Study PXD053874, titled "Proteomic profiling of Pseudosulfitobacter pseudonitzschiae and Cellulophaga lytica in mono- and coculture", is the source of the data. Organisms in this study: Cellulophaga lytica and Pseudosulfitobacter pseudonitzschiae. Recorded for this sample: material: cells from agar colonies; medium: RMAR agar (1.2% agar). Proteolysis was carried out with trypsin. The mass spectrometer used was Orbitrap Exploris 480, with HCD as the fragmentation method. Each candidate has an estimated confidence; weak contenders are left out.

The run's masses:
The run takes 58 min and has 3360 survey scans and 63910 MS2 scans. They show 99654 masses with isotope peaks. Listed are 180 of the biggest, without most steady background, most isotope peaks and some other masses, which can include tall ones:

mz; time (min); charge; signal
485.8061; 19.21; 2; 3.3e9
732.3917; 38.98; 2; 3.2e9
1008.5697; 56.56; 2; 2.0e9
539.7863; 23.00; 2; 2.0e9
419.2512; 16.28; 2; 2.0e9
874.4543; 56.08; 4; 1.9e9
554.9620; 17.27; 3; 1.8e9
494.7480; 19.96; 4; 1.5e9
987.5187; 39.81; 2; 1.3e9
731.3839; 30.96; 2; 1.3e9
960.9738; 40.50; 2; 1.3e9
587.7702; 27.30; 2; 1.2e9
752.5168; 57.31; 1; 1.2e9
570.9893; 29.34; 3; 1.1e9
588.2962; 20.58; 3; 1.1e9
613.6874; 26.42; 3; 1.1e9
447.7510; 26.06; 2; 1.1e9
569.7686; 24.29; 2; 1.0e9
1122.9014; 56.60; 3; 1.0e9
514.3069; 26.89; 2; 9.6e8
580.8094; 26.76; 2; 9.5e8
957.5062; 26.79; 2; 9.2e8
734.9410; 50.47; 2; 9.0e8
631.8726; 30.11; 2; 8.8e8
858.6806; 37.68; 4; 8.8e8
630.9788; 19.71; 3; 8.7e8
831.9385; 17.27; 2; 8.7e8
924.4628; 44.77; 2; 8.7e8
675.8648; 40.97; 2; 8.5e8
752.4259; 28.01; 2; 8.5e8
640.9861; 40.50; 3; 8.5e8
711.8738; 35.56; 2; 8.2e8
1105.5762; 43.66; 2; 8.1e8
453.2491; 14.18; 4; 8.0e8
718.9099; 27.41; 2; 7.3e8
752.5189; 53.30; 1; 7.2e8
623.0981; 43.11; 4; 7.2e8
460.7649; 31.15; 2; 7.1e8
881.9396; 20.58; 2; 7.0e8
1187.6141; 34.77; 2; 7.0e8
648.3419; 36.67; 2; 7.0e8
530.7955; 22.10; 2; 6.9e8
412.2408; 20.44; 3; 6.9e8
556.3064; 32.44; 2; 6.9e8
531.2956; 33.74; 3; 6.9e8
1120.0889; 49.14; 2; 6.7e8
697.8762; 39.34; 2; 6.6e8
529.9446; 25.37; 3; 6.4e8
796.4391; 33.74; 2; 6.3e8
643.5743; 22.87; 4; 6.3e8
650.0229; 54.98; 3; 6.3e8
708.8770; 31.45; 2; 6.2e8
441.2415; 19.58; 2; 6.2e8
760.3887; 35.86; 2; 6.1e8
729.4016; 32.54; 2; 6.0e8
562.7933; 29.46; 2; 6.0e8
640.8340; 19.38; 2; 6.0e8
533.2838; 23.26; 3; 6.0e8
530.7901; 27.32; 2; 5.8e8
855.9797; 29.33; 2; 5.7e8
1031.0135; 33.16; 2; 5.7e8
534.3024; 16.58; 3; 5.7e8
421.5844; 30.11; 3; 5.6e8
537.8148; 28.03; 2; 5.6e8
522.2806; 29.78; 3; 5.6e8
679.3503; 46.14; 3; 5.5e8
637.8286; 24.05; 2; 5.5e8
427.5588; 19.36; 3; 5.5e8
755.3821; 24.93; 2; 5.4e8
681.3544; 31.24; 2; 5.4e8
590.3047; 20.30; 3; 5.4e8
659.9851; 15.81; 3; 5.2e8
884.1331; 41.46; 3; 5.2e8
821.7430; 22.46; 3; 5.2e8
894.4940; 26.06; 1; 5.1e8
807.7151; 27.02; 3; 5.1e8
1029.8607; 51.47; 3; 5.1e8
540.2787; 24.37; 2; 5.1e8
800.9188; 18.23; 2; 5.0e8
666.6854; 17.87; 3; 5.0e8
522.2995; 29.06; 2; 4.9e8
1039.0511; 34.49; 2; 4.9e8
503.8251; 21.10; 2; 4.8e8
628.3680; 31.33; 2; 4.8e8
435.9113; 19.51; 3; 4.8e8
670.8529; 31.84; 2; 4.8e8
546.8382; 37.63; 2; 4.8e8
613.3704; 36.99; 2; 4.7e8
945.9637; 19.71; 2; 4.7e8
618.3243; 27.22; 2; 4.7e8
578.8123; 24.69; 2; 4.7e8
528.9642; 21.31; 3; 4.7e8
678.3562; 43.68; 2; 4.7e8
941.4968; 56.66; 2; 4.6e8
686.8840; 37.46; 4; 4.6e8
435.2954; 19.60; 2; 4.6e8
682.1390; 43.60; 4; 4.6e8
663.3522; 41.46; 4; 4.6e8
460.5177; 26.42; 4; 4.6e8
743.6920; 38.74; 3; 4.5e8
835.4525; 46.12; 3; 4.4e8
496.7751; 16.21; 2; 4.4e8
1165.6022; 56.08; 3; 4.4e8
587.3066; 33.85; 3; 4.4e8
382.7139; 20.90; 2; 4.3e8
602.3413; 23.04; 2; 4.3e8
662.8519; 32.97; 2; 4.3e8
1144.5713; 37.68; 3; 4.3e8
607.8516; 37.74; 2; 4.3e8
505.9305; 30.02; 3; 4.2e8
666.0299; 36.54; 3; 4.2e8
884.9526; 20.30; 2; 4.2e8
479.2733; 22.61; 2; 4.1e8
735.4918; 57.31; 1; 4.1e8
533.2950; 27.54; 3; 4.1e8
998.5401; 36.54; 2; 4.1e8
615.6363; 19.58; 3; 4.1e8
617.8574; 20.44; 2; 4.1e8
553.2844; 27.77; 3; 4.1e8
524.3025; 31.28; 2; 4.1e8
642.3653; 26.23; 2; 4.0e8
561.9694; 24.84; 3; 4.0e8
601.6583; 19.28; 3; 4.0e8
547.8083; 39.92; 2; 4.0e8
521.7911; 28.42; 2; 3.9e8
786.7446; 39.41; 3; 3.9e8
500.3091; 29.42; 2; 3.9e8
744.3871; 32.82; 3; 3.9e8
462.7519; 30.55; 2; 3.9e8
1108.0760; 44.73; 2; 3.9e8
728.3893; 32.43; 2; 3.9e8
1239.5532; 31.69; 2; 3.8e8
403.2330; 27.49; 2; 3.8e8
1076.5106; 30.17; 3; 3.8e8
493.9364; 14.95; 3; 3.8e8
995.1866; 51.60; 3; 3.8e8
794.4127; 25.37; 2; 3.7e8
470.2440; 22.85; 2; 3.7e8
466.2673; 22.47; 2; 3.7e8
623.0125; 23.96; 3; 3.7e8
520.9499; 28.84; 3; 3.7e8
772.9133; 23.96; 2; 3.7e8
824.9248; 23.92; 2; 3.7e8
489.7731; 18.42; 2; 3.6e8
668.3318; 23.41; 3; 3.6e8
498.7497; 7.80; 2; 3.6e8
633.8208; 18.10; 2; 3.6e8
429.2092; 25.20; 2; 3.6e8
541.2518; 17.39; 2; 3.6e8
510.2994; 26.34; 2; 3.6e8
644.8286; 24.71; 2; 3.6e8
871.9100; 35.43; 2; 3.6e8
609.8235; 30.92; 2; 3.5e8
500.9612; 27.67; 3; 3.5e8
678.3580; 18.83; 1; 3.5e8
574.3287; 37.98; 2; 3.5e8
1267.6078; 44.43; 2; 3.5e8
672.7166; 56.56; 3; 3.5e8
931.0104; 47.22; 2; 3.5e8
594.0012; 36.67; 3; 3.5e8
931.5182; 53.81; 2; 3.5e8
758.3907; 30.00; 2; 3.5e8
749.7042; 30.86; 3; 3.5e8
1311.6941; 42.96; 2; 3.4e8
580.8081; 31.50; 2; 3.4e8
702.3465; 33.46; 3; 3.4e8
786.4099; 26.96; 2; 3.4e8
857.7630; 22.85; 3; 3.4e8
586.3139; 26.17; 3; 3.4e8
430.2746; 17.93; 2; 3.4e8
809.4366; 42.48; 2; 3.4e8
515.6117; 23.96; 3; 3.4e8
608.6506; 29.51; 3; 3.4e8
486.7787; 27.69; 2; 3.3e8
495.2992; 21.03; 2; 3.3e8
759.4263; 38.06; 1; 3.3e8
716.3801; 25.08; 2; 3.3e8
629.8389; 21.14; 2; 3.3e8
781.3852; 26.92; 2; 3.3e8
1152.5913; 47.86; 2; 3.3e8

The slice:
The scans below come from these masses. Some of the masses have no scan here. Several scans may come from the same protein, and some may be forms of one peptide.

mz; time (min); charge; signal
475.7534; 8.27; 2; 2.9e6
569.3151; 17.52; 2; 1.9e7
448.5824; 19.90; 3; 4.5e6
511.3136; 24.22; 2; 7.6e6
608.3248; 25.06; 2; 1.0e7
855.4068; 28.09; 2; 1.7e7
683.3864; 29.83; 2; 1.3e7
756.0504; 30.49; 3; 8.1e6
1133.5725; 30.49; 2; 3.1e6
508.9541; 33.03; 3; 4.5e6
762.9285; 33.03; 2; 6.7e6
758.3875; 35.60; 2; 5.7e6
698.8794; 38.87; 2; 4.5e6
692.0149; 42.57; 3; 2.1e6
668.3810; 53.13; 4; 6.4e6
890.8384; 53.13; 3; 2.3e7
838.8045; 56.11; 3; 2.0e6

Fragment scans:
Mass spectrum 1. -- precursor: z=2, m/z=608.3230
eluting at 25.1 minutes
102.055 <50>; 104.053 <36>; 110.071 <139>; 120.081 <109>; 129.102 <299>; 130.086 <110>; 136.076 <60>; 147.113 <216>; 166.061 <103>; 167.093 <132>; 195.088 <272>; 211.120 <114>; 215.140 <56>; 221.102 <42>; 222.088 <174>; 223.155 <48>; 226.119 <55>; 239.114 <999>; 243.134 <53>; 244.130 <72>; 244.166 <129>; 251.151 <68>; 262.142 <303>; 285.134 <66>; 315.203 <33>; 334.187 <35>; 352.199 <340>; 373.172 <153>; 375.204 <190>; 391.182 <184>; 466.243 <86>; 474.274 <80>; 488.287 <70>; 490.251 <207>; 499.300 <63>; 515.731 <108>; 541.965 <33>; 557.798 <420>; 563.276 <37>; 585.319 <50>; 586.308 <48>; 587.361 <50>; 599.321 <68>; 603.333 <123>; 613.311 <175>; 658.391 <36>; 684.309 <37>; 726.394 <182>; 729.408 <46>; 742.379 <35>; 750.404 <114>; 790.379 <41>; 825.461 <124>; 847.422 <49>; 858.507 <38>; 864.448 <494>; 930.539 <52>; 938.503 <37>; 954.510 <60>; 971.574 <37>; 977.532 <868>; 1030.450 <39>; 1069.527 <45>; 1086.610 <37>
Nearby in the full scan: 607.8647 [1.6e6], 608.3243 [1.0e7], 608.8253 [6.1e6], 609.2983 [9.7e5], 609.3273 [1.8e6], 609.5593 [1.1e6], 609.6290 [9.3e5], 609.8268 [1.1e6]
Peptide candidates: {"THINFLVEDK": 0.99}
From: Uracil phosphoribosyltransferase (Celly_0177, F0RGI7)
Marked peaks:
- Imm-E, 102.06
- Imm-H, 110.07
- Imm-F, 120.08
- y1-H2O, 129.10
- y1-NH3, 130.09
- y1, 147.11
- a2, 211.12
- b2-H2O, 221.10
- int HI-CO, 223.16
- b2, 239.11
- y2-H2O, 244.13
- int HI, 251.15
- y2, 262.14
- b3-H2O, 334.19
- b3, 352.20
- y3-H2O, 373.17
- int INF, 375.20
- y3, 391.18
- b4, 466.24
- int NFLV, 474.27
- int INFL, 488.29
- y4, 490.25
- y9^2, 557.80
- y5-H2O, 585.32
- y5-NH3, 586.31
- p-H2O^2, 599.32
- y5, 603.33
- b5, 613.31
- b6, 726.39
- y6, 750.40
- b7, 825.46
- y7-NH3, 847.42
- y7, 864.45
- b8, 954.51
- y8, 977.53
- b9, 1069.53

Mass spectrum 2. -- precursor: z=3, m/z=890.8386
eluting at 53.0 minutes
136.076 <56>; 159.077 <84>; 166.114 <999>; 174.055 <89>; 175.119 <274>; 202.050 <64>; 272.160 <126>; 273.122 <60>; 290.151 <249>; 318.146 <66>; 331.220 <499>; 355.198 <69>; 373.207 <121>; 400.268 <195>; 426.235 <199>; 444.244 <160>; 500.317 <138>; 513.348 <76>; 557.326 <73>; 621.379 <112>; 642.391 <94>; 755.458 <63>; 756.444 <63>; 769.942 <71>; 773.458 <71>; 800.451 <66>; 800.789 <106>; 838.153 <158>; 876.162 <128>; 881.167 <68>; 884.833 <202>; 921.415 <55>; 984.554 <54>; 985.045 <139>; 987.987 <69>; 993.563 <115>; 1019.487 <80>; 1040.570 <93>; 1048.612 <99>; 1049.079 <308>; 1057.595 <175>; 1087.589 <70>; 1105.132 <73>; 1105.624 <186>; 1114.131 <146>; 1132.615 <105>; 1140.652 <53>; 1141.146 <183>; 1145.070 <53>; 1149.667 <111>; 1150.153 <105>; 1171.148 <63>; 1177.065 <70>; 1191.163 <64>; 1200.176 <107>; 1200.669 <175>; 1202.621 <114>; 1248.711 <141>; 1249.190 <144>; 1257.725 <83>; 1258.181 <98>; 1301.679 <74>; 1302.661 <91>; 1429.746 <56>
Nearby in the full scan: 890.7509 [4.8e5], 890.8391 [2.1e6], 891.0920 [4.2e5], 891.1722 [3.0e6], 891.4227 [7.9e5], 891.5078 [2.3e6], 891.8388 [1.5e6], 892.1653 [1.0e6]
Peptide candidates: {"SALTAIQSFGRPAEIELLTLIDRR": 0.99}
From: Uracil phosphoribosyltransferase (Celly_0177, F0RGI7)
Marked peaks:
- b2, 159.08
- y2^2, 166.11
- y1, 175.12
- b3, 272.16
- y2, 331.22
- b4-H2O, 355.20
- b4, 373.21
- b5-H2O, 426.24
- b5, 444.24
- y8^2, 500.32
- b6, 557.33
- y10^2, 621.38
- y6-H2O, 755.46
- y6-NH3, 756.44
- y13^2, 769.94
- y6, 773.46
- y21^3, 800.45
- y21^3 isotope, 800.79
- p-H2O^3, 884.83
- y17-H2O^2, 984.55
- y17-NH3^2, 985.05
- y17^2, 993.56
- y18-NH3^2, 1049.08
- y18^2, 1057.60
- y19-H2O^2, 1105.13
- y19-NH3^2, 1105.62
- y19^2, 1114.13
- b11, 1132.62
- y20-H2O^2, 1140.65
- y20-NH3^2, 1141.15
- y20^2, 1149.67
- y21-H2O^2, 1191.16
- y21^2, 1200.18
- y21^2 isotope, 1200.67
- b23^2, 1248.71
- b14, 1429.75

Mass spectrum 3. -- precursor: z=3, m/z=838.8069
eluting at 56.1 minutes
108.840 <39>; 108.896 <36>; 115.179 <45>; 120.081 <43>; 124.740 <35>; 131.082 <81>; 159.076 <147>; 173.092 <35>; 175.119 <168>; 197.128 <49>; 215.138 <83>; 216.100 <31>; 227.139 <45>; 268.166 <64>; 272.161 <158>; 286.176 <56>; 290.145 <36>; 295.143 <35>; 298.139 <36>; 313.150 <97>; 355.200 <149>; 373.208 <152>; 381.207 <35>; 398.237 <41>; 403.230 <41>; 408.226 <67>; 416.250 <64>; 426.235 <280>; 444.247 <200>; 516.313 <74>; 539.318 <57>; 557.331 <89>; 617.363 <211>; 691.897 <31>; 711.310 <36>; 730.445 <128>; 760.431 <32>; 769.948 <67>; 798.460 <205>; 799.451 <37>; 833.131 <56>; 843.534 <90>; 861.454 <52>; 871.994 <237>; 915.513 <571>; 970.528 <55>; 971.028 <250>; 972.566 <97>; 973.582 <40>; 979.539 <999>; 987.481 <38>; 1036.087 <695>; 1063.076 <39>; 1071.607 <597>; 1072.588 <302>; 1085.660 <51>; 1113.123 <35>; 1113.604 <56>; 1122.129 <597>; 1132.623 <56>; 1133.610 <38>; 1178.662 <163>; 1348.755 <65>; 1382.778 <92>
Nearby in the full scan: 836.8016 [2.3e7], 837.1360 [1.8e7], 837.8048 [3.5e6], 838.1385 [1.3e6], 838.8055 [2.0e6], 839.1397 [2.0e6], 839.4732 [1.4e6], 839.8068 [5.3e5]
Compared with scan 2, the neutral mass is about 156.10 Da lighter. The peaks in common include scan 2's b2, b3, b4, b5, b6, b11 and y1. Moved by the same mass, divided by the ion's charge: that scan's y6 to 617.36 (y5 here), y13^2 to 691.90 (y12^2 here), y17^2 to 915.51 (y16^2 here), y18^2 to 979.54 (y17^2 here), y19^2 to 1036.09 (y18^2 here).
Peptide candidates: {"SALTAIQSFGRPAEIELLTLIDR": 0.99}
From: Uracil phosphoribosyltransferase (Celly_0177, F0RGI7)
Marked peaks:
- Imm-F, 120.08
- a2, 131.08
- b2, 159.08
- int TA, 173.09
- y1, 175.12
- int LT-H2O, 197.13
- int LT, 215.14
- int ALT-H2O, 268.17
- b3, 272.16
- int ALT, 286.18
- y2, 290.15
- int PAE, 298.14
- b4-H2O, 355.20
- b4, 373.21
- y3, 403.23
- a5, 416.25
- b5-H2O, 426.24
- b5, 444.25
- y4, 516.31
- b6-H2O, 539.32
- b6, 557.33
- y5, 617.36
- y12^2, 691.90
- y6, 730.45
- y13^2, 769.95
- y14^2, 798.46
- p-NH3^3, 833.13
- y7, 843.53
- y15^2, 871.99
- y16^2, 915.51
- y17-H2O^2, 970.53
- y17-NH3^2, 971.03
- y8, 972.57
- y17^2, 979.54
- y18^2, 1036.09
- y19-NH3^2, 1063.08
- y19^2, 1071.61
- y9, 1085.66
- b21^2, 1113.12
- y20-NH3^2, 1113.60
- y20^2, 1122.13
- b11, 1132.62
- y21^2, 1178.66
- y12, 1382.78

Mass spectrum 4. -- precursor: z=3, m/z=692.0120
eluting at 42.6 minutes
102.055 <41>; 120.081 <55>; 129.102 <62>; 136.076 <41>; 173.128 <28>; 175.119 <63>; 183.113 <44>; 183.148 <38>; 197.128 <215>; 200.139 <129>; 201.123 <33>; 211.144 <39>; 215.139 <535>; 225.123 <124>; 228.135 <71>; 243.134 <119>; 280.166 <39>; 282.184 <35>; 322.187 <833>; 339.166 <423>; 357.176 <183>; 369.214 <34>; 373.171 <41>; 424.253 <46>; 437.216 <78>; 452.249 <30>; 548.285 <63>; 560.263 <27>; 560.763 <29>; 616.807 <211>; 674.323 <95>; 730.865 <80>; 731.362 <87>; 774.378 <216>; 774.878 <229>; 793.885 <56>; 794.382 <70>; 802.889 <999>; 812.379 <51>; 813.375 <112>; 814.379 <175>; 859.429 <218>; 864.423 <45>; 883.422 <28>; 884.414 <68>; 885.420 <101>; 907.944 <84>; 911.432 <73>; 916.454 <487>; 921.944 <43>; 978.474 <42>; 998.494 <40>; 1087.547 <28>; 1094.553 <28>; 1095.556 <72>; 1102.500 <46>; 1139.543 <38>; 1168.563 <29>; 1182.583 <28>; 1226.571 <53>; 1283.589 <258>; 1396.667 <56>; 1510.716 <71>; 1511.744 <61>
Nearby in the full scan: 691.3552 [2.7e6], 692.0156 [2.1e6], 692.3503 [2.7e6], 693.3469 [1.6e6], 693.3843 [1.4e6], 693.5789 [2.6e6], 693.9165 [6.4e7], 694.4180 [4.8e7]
Peptide candidates: {"EINLGSLDITFYRDDFR": 0.99}
From: Uracil phosphoribosyltransferase (Celly_0177, F0RGI7)
Marked peaks:
- a1, 102.06
- Imm-F, 120.08
- Imm-Y, 136.08
- int SL-CO, 173.13
- y1, 175.12
- int SL-H2O, 183.11
- int IN-CO, 200.14
- int SL, 201.12
- a2, 215.14
- b2-H2O, 225.12
- int IN, 228.14
- b2, 243.13
- y2, 322.19
- b3-H2O, 339.17
- b3, 357.18
- int GSLD, 373.17
- y3, 437.22
- b4-H2O, 452.25
- y8^2, 560.26
- y8^2 isotope, 560.76
- y9^2, 616.81
- y10^2, 674.32
- y11^2, 730.87
- y11^2 isotope, 731.36
- y12^2, 774.38
- y12^2 isotope, 774.88
- y13-H2O^2, 793.89
- y13-NH3^2, 794.38
- y13^2, 802.89
- y14^2, 859.43
- y15-NH3^2, 907.94
- y15^2, 916.45
- y8-NH3, 1102.50

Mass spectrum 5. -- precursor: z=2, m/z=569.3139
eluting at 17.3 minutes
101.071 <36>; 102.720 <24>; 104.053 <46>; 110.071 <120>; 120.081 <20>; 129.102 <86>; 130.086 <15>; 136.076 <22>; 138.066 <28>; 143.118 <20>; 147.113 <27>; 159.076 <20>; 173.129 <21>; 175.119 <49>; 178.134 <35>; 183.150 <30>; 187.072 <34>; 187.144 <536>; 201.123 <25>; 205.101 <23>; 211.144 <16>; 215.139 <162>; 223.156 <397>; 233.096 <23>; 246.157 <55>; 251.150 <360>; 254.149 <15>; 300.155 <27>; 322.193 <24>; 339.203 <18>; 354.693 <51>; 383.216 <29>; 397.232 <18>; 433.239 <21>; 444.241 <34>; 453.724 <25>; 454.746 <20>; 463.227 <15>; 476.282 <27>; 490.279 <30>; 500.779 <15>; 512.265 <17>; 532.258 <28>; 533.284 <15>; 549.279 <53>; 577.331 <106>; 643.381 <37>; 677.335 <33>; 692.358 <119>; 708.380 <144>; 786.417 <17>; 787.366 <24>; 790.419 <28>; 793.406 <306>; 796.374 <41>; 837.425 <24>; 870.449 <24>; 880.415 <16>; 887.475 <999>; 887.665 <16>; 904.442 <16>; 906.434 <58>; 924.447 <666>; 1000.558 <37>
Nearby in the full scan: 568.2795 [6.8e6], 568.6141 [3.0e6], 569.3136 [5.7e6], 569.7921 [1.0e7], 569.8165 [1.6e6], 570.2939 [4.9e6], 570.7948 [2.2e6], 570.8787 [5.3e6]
Peptide candidates: {"HLPIQPNYR": 0.99}
From: Uracil phosphoribosyltransferase (Celly_0177, F0RGI7)
Marked peaks:
- Imm-Q, 101.07
- Imm-H, 110.07
- Imm-Y, 136.08
- y1, 175.12
- int LP-CO, 183.15
- int LP, 211.14
- a2, 223.16
- b2, 251.15
- int PIQ, 339.20
- y7^2, 444.24
- y8^2, 500.78
- y4, 549.28
- y5, 677.34
- y6, 790.42
- y7-NH3, 870.45
- y7, 887.48
- y8, 1000.56
Likely also present: TIMTDTTVTR (2+), giving b2 215.14, y4 476.28, y5 577.33, y6 692.36, y7 793.41, y8 924.45

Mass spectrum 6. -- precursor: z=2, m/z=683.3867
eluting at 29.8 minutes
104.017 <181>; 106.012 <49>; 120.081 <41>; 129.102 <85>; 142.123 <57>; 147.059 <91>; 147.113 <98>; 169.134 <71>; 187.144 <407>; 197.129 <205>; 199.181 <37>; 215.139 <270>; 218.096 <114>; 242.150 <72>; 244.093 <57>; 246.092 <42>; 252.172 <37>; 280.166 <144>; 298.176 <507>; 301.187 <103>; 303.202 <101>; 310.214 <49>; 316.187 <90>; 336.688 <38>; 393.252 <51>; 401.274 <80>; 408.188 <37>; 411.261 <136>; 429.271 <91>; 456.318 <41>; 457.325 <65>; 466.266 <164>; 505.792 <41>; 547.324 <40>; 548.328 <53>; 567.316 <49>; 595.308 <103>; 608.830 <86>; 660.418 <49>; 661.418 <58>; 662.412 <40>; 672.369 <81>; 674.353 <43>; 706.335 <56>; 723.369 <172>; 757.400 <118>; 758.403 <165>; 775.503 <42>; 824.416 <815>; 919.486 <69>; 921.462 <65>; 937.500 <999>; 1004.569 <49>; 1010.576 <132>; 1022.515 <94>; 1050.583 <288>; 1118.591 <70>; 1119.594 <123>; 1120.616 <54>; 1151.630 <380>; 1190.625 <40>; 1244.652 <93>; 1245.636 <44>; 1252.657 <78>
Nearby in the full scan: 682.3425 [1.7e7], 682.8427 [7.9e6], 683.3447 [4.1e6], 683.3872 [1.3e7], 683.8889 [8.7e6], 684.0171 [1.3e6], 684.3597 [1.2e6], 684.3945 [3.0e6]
Peptide candidates: {"LTTILTQEYGVK": 0.99}
From: Uracil phosphoribosyltransferase (Celly_0177, F0RGI7)
Marked peaks:
- y1-H2O, 129.10
- y1, 147.11
- a2, 187.14
- b2-H2O, 197.13
- b2, 215.14
- b3-H2O, 298.18
- y3, 303.20
- b3, 316.19
- a4, 401.27
- b4-H2O, 411.26
- b4, 429.27
- y4, 466.27
- y10-H2O^2, 567.32
- y5, 595.31
- y6-NH3, 706.34
- y6, 723.37
- y7, 824.42
- y8-H2O, 919.49
- y8, 937.50
- y9, 1050.58
- y10, 1151.63

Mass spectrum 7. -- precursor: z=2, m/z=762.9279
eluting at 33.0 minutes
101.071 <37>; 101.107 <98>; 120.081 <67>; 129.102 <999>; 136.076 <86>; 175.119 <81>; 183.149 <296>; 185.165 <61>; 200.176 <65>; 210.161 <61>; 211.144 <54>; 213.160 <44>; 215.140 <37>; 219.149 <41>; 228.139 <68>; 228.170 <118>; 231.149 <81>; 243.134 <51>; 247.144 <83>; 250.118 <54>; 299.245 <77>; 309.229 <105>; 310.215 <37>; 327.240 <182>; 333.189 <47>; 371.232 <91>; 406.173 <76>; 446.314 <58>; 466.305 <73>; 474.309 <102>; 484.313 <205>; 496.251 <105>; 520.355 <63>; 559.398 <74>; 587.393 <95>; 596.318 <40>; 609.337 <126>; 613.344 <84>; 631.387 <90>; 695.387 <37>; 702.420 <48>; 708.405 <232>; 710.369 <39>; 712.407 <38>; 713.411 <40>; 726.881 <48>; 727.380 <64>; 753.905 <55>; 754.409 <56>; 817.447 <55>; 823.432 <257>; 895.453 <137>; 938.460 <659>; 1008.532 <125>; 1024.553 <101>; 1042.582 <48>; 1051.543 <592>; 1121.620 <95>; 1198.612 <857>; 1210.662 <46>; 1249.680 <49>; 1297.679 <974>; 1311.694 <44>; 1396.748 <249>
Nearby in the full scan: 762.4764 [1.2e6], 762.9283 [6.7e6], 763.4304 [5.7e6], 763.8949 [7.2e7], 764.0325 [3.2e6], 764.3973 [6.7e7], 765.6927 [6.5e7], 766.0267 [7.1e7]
Peptide candidates: {"KVVFIDDVLYTGR": 0.99}
From: Uracil phosphoribosyltransferase (Celly_0177, F0RGI7)
Marked peaks:
- a1, 101.11
- Imm-F, 120.08
- Imm-Y, 136.08
- y1, 175.12
- int VL-CO, 185.17
- a2, 200.18
- b2-H2O, 210.16
- b2-NH3, 211.14
- int VL, 213.16
- int VF-CO, 219.15
- b2, 228.17
- int VF, 247.14
- a3, 299.25
- b3-H2O, 309.23
- b3-NH3, 310.22
- b3, 327.24
- y3, 333.19
- a4, 446.31
- b4, 474.31
- y4, 496.25
- a5, 559.40
- b5, 587.39
- y5, 609.34
- b6, 702.42
- y6, 708.41
- p-NH3^2, 754.41
- b7, 817.45
- y7, 823.43
- y8, 938.46
- y9, 1051.54
- y10, 1198.61
- y11, 1297.68
- y12, 1396.75
Likely also present: NYQLINAMFEKR (2+), giving b3 406.17, y5 710.37, y7 895.45, y8 1008.53, y9 1121.62, y10 1249.68

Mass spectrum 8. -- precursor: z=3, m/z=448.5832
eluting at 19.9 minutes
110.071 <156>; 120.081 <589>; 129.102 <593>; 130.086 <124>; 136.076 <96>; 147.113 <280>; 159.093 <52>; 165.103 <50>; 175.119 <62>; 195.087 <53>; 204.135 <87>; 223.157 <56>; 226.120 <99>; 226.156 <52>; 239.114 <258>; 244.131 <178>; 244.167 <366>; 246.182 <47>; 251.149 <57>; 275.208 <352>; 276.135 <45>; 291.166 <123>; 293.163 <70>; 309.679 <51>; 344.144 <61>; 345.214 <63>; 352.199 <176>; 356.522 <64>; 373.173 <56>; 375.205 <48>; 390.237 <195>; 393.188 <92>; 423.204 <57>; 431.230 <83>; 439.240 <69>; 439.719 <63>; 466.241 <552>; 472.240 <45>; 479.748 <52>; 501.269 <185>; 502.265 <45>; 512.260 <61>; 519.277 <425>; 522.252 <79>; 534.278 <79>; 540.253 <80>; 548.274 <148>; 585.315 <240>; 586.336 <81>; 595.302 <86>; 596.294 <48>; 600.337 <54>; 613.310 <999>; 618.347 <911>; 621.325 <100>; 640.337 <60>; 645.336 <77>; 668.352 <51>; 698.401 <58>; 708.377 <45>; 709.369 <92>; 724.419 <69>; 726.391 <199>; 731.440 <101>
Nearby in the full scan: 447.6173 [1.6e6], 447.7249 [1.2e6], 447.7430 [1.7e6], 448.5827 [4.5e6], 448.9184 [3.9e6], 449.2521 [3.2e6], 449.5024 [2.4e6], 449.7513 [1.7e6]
Relative to scan 1, the neutral mass is about 128.10 Da heavier. The peaks in common include scan 1's b2, b3, b4, b5, b6 and y1. Shifted by that mass: that scan's y2 to 390.24 (y3 here), y3 to 519.28 (y4 here), y4 to 618.35 (y5 here).
Peptide candidates: {"THINFLVEDKK": 0.99}
From: Uracil phosphoribosyltransferase (Celly_0177, F0RGI7)
Marked peaks:
- Imm-H, 110.07
- Imm-F, 120.08
- y1-H2O, 129.10
- y1-NH3, 130.09
- y1, 147.11
- int HI-CO, 223.16
- b2, 239.11
- int DK, 244.13
- int HI, 251.15
- y2, 275.21
- y5^2, 309.68
- int VED, 344.14
- b3, 352.20
- int EDK, 373.17
- int INF, 375.21
- y3, 390.24
- b4, 466.24
- int VEDK, 472.24
- y4-H2O, 501.27
- int HINF, 512.26
- y4, 519.28
- a5, 585.32
- b5-H2O, 595.30
- y5-H2O, 600.34
- b5, 613.31
- y5, 618.35
- a6, 698.40
- b6-H2O, 708.38
- b6-NH3, 709.37
- b6, 726.39

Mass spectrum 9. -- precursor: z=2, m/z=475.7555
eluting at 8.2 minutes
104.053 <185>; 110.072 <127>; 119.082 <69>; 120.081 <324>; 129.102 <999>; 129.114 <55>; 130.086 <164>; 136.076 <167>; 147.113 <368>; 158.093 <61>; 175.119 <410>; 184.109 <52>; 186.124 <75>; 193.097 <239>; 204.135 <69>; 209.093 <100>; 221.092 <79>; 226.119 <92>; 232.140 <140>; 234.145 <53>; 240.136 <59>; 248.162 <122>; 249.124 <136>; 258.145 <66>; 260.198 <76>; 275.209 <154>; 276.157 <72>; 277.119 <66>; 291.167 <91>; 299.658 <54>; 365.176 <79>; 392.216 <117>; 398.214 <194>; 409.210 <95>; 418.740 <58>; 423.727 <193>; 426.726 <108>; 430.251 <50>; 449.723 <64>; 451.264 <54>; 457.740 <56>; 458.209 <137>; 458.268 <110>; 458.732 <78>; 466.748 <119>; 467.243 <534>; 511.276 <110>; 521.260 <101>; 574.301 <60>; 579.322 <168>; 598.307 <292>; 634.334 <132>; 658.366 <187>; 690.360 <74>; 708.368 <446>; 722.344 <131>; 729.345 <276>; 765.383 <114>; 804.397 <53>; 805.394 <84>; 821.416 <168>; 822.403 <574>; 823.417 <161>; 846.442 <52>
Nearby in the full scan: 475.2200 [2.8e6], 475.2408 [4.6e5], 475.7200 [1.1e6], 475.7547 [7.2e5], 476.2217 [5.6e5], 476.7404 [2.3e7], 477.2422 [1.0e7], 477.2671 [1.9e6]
Peptide candidates: {"KGMIETSGK": 0.99}
From: Transcriptional regulator, Crp/Fnr family (Celly_2046, F0RDV7)
Marked peaks:
- Imm-M, 104.05
- y1-H2O, 129.10
- y1-NH3, 130.09
- y1, 147.11
- b2, 186.12
- y2, 204.14
- y3, 291.17
- y4, 392.22
- b4, 430.25
- p-H2O^2, 466.75
- p-NH3^2, 467.24
- y5, 521.26
- y6, 634.33
- y7, 765.38
- b8, 804.40
- y8, 822.40

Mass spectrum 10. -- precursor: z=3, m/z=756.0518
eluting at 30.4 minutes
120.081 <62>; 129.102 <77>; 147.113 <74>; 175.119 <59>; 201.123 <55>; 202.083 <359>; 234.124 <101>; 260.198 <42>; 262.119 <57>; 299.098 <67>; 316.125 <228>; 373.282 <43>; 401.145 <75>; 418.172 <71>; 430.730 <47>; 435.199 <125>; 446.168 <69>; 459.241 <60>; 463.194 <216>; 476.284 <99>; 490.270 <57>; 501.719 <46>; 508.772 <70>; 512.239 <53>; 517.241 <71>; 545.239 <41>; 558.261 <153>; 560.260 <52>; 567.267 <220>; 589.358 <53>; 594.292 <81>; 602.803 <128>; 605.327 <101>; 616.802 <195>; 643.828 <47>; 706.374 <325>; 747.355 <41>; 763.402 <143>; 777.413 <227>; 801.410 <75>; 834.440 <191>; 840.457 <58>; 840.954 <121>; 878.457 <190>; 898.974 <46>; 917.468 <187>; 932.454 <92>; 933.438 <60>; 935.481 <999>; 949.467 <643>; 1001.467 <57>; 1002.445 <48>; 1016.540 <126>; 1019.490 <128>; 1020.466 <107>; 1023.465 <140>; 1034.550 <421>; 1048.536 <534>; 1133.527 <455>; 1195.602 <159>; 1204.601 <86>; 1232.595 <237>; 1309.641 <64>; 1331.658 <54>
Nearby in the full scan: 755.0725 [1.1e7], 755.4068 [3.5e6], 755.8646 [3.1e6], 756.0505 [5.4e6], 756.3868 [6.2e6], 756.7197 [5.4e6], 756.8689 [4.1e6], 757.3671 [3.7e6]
Peptide candidates: {"LSLSREDMSNVVGTATESTIR": 0.99}
From: Transcriptional regulator, Crp/Fnr family (Celly_2046, F0RDV7)
Marked peaks:
- y1, 175.12
- b2, 201.12
- int SN, 202.08
- y8-H2O^2, 430.73
- y9-H2O^2, 459.24
- y4, 476.28
- y10-H2O^2, 508.77
- b10-H2O^2, 558.26
- b10^2, 567.27
- y5, 605.33
- b11^2, 616.80
- y6, 706.37
- y7, 777.41
- b7, 801.41
- y8, 878.46
- y9-H2O, 917.47
- b8, 932.45
- y9, 935.48
- b9-H2O, 1001.47
- y10-H2O, 1016.54
- b9, 1019.49
- y10, 1034.55
- b10, 1133.53
- a11, 1204.60
- b11, 1232.60
- b12, 1331.66

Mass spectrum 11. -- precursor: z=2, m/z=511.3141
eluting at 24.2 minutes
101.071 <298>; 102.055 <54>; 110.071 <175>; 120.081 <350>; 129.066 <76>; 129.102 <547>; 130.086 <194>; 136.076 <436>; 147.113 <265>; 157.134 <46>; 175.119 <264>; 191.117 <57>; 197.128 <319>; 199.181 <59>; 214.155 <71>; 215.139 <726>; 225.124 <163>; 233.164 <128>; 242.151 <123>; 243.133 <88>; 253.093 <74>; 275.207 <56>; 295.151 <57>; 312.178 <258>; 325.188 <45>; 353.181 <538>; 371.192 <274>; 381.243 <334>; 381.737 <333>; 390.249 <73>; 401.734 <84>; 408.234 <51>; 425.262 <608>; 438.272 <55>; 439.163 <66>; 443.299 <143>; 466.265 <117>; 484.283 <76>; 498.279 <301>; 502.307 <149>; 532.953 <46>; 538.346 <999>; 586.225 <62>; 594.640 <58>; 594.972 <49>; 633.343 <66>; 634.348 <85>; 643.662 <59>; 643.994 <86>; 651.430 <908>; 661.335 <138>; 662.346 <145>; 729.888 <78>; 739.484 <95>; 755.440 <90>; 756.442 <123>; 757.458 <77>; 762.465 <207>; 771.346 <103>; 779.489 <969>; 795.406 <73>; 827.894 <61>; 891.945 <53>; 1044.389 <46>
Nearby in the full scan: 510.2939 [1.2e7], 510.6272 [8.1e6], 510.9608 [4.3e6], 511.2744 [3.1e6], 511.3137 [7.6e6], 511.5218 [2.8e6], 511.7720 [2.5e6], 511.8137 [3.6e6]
Peptide candidates: {"EIQIILHR": 0.99}
From: Uracil phosphoribosyltransferase (Celly_0177, F0RGI7)
Marked peaks:
- Imm-Q, 101.07
- a1, 102.06
- Imm-H, 110.07
- y1, 175.12
- int IQ-CO, 214.16
- a2, 215.14
- b2-H2O, 225.12
- int IQ, 242.15
- b2, 243.13
- y2-NH3, 295.15
- y2, 312.18
- b3-H2O, 353.18
- b3, 371.19
- y6-NH3^2, 381.74
- y6^2, 390.25
- y3-NH3, 408.23
- y3, 425.26
- b4-H2O, 466.27
- p-H2O^2, 502.31
- y4, 538.35
- y5, 651.43
- y6-NH3, 762.47
- y6, 779.49

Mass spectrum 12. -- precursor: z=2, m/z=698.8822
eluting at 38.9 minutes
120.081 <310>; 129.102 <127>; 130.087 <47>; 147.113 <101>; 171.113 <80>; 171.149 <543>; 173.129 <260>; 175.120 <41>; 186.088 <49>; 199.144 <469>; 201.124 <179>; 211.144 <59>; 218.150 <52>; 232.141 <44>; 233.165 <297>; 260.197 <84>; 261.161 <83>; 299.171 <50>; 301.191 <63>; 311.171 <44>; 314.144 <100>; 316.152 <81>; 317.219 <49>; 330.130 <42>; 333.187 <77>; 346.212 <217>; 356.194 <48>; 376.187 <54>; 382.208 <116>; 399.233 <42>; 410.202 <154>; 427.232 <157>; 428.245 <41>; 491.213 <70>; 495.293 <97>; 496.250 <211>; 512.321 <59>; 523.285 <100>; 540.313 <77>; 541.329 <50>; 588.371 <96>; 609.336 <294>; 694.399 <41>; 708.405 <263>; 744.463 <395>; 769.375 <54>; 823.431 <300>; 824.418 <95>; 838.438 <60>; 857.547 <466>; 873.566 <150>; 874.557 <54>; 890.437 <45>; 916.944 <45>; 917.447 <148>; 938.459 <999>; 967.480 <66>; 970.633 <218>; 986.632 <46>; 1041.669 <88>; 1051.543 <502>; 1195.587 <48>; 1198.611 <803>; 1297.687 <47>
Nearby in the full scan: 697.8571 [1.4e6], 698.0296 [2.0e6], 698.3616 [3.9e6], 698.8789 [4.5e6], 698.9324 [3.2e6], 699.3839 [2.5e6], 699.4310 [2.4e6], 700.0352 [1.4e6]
Against scan 7, this peptide measures about 128.09 Da lighter. Recurring here: that scan's y4, y5, y6, y7, y8, y9, y10 and y11. Shifted by that mass: scan 7's b3 to 199.14 (b2 here), b4 to 346.21 (b3 here).
Peptide candidates: {"VVFIDDVLYTGR": 0.99}
From: Uracil phosphoribosyltransferase (Celly_0177, F0RGI7)
Marked peaks:
- Imm-F, 120.08
- a2, 171.15
- y1, 175.12
- b2, 199.14
- y2, 232.14
- int FI-CO, 233.17
- int FI, 261.16
- int DDV, 330.13
- y3, 333.19
- b3, 346.21
- int FID, 376.19
- int FIDD, 491.21
- y4, 496.25
- y5, 609.34
- y6, 708.41
- y7, 823.43
- y8, 938.46
- y9, 1051.54
- y10, 1198.61
- y11, 1297.69
Likely also present: LGANAILGVSLAVAK (2+), giving y1 147.11, b2 171.11, y2 218.15, y3 317.22, b4 356.19, b5 427.23, b6 540.31, y6 588.37, y8 744.46, y9 857.55, y10 970.63, y11 1041.67

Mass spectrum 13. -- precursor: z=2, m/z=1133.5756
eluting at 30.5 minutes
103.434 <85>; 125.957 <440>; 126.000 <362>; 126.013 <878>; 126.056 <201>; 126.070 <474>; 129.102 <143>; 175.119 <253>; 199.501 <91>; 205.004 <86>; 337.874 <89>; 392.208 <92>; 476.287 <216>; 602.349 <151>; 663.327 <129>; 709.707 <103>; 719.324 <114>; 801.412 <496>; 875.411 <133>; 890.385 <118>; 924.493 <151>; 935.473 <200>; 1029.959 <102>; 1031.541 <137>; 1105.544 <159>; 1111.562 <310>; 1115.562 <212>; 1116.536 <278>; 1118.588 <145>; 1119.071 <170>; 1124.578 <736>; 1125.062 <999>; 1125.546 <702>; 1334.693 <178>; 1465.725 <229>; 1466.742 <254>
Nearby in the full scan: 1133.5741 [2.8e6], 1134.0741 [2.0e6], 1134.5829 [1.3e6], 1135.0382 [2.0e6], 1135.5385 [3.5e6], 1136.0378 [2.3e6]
Same neutral mass as scan 10, in a different charge state and at about the same time. The peaks in common include that scan's b7, y1, y4 and y9.
Peptide candidates: {"LSLSREDMSNVVGTATESTIR": 0.90}
From: Transcriptional regulator, Crp/Fnr family (Celly_2046, F0RDV7)
Marked peaks:
- y1, 175.12
- y4, 476.29
- b7, 801.41
- y9, 935.47
- p-H2O^2, 1124.58
- p-NH3^2, 1125.06
- y13, 1334.69
- y14, 1465.73

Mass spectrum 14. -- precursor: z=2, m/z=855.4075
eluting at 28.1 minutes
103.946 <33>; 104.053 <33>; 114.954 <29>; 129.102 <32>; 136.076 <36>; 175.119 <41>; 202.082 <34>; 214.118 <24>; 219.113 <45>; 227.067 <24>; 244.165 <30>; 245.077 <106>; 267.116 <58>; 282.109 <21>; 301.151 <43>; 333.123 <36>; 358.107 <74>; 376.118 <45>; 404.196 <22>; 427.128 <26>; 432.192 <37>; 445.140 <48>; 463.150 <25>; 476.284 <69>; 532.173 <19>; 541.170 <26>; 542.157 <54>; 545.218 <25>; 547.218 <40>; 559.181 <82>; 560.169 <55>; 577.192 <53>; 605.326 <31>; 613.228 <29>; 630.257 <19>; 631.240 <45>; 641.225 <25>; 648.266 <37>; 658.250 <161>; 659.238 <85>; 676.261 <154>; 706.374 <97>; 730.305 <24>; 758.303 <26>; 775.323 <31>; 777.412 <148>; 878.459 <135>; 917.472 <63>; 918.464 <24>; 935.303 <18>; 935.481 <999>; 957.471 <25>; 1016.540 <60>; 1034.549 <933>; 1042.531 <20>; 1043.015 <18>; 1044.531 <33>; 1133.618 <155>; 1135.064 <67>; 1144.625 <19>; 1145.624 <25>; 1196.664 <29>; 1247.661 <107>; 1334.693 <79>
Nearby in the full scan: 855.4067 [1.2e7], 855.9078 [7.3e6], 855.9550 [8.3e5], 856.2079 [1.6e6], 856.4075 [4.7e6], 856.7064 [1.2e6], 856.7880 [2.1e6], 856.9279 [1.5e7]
Relative to scan 10, the neutral mass is about 556.33 Da lighter. Shared peaks include scan 10's y1, y4, y5, y6, y7, y8, y9 and y10. Moved by the same mass: scan 10's b7 to 245.08 (b2 here), b8 to 376.12 (b3 here), b9 to 463.15 (b4 here), b10 to 577.19 (b5 here), b11 to 676.26 (b6 here).
Peptide candidates: {"EDMSNVVGTATESTIR": 0.99}
From: Transcriptional regulator, Crp/Fnr family (Celly_2046, F0RDV7)
Marked peaks:
- Imm-M, 104.05
- y1, 175.12
- int SN, 202.08
- int NV, 214.12
- b2-H2O, 227.07
- b2, 245.08
- int SNV, 301.15
- int MSN, 333.12
- b3-H2O, 358.11
- b3, 376.12
- int MSNV, 432.19
- b4-H2O, 445.14
- b4, 463.15
- y4, 476.28
- b5-H2O, 559.18
- b5-NH3, 560.17
- b5, 577.19
- y5, 605.33
- a6, 648.27
- b6-H2O, 658.25
- b6-NH3, 659.24
- b6, 676.26
- y6, 706.37
- b7-NH3, 758.30
- b7, 775.32
- y7, 777.41
- y8, 878.46
- y9-H2O, 917.47
- y9, 935.48
- y10-H2O, 1016.54
- y10, 1034.55
- y11, 1133.62
- y12, 1247.66
- y13, 1334.69

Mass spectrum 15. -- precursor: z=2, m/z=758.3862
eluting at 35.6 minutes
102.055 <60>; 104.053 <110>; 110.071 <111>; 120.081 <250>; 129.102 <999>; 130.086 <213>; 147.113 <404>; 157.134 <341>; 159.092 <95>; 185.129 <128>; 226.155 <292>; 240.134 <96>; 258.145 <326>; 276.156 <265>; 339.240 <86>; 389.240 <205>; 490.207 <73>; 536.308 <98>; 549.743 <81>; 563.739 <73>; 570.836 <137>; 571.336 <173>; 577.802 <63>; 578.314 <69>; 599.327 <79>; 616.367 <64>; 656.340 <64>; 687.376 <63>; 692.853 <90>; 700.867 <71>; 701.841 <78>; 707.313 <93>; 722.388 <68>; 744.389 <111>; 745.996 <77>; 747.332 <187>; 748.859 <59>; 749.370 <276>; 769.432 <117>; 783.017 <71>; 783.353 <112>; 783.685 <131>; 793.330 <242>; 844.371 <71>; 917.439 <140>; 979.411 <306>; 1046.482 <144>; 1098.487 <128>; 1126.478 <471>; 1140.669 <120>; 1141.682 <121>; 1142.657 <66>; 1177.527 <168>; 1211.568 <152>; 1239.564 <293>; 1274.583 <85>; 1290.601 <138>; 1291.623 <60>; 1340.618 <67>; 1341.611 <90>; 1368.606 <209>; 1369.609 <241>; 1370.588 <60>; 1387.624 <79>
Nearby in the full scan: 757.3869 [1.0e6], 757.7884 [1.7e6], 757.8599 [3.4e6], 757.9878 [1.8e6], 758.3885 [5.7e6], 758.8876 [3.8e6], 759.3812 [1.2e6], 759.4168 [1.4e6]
Peptide candidates: unknown
A peptide near this m/z would explain some peaks: MNDRFEWFLEK (2+), giving y1 147.11, y2 276.16, y3 389.24, y4 536.31, y5 722.39, b6 793.33, b7 979.41, b8 1126.48, b9 1239.56, b10 1368.61

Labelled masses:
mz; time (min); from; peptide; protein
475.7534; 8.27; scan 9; KGMIETSGK; Transcriptional regulator, Crp/Fnr family (F0RDV7)
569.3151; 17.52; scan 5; HLPIQPNYR; Uracil phosphoribosyltransferase (F0RGI7)
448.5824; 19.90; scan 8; THINFLVEDKK; Uracil phosphoribosyltransferase (F0RGI7)
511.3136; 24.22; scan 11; EIQIILHR; Uracil phosphoribosyltransferase (F0RGI7)
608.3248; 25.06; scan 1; THINFLVEDK; Uracil phosphoribosyltransferase (F0RGI7)
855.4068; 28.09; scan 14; EDMSNVVGTATESTIR; Transcriptional regulator, Crp/Fnr family (F0RDV7)
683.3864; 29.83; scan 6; LTTILTQEYGVK; Uracil phosphoribosyltransferase (F0RGI7)
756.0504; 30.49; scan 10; LSLSREDMSNVVGTATESTIR; Transcriptional regulator, Crp/Fnr family (F0RDV7)
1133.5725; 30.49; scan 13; LSLSREDMSNVVGTATESTIR; Transcriptional regulator, Crp/Fnr family (F0RDV7)
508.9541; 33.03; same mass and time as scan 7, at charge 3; KVVFIDDVLYTGR; Uracil phosphoribosyltransferase (F0RGI7)
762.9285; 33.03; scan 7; KVVFIDDVLYTGR; Uracil phosphoribosyltransferase (F0RGI7)
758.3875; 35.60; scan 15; not assigned; -
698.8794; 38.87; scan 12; VVFIDDVLYTGR; Uracil phosphoribosyltransferase (F0RGI7)
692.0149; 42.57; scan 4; EINLGSLDITFYRDDFR; Uracil phosphoribosyltransferase (F0RGI7)
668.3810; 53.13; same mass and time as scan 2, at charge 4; SALTAIQSFGRPAEIELLTLIDRR; Uracil phosphoribosyltransferase (F0RGI7)
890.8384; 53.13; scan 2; SALTAIQSFGRPAEIELLTLIDRR; Uracil phosphoribosyltransferase (F0RGI7)
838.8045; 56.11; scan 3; SALTAIQSFGRPAEIELLTLIDR; Uracil phosphoribosyltransferase (F0RGI7)

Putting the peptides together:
- Scans 1, 2, 3, 4, 5, 6, 7, 8, 11 and 12: 10 peptides of Uracil phosphoribosyltransferase (Celly_0177, F0RGI7). These scans cover residues 11-18, 49-77, 88-110, 114-137 and 141-149 of its 179 residues.
- Scans 9, 10, 13 and 14: 3 peptides of Transcriptional regulator, Crp/Fnr family (Celly_2046, F0RDV7). These scans cover residues 175-195 and 203-211 of its 228 residues.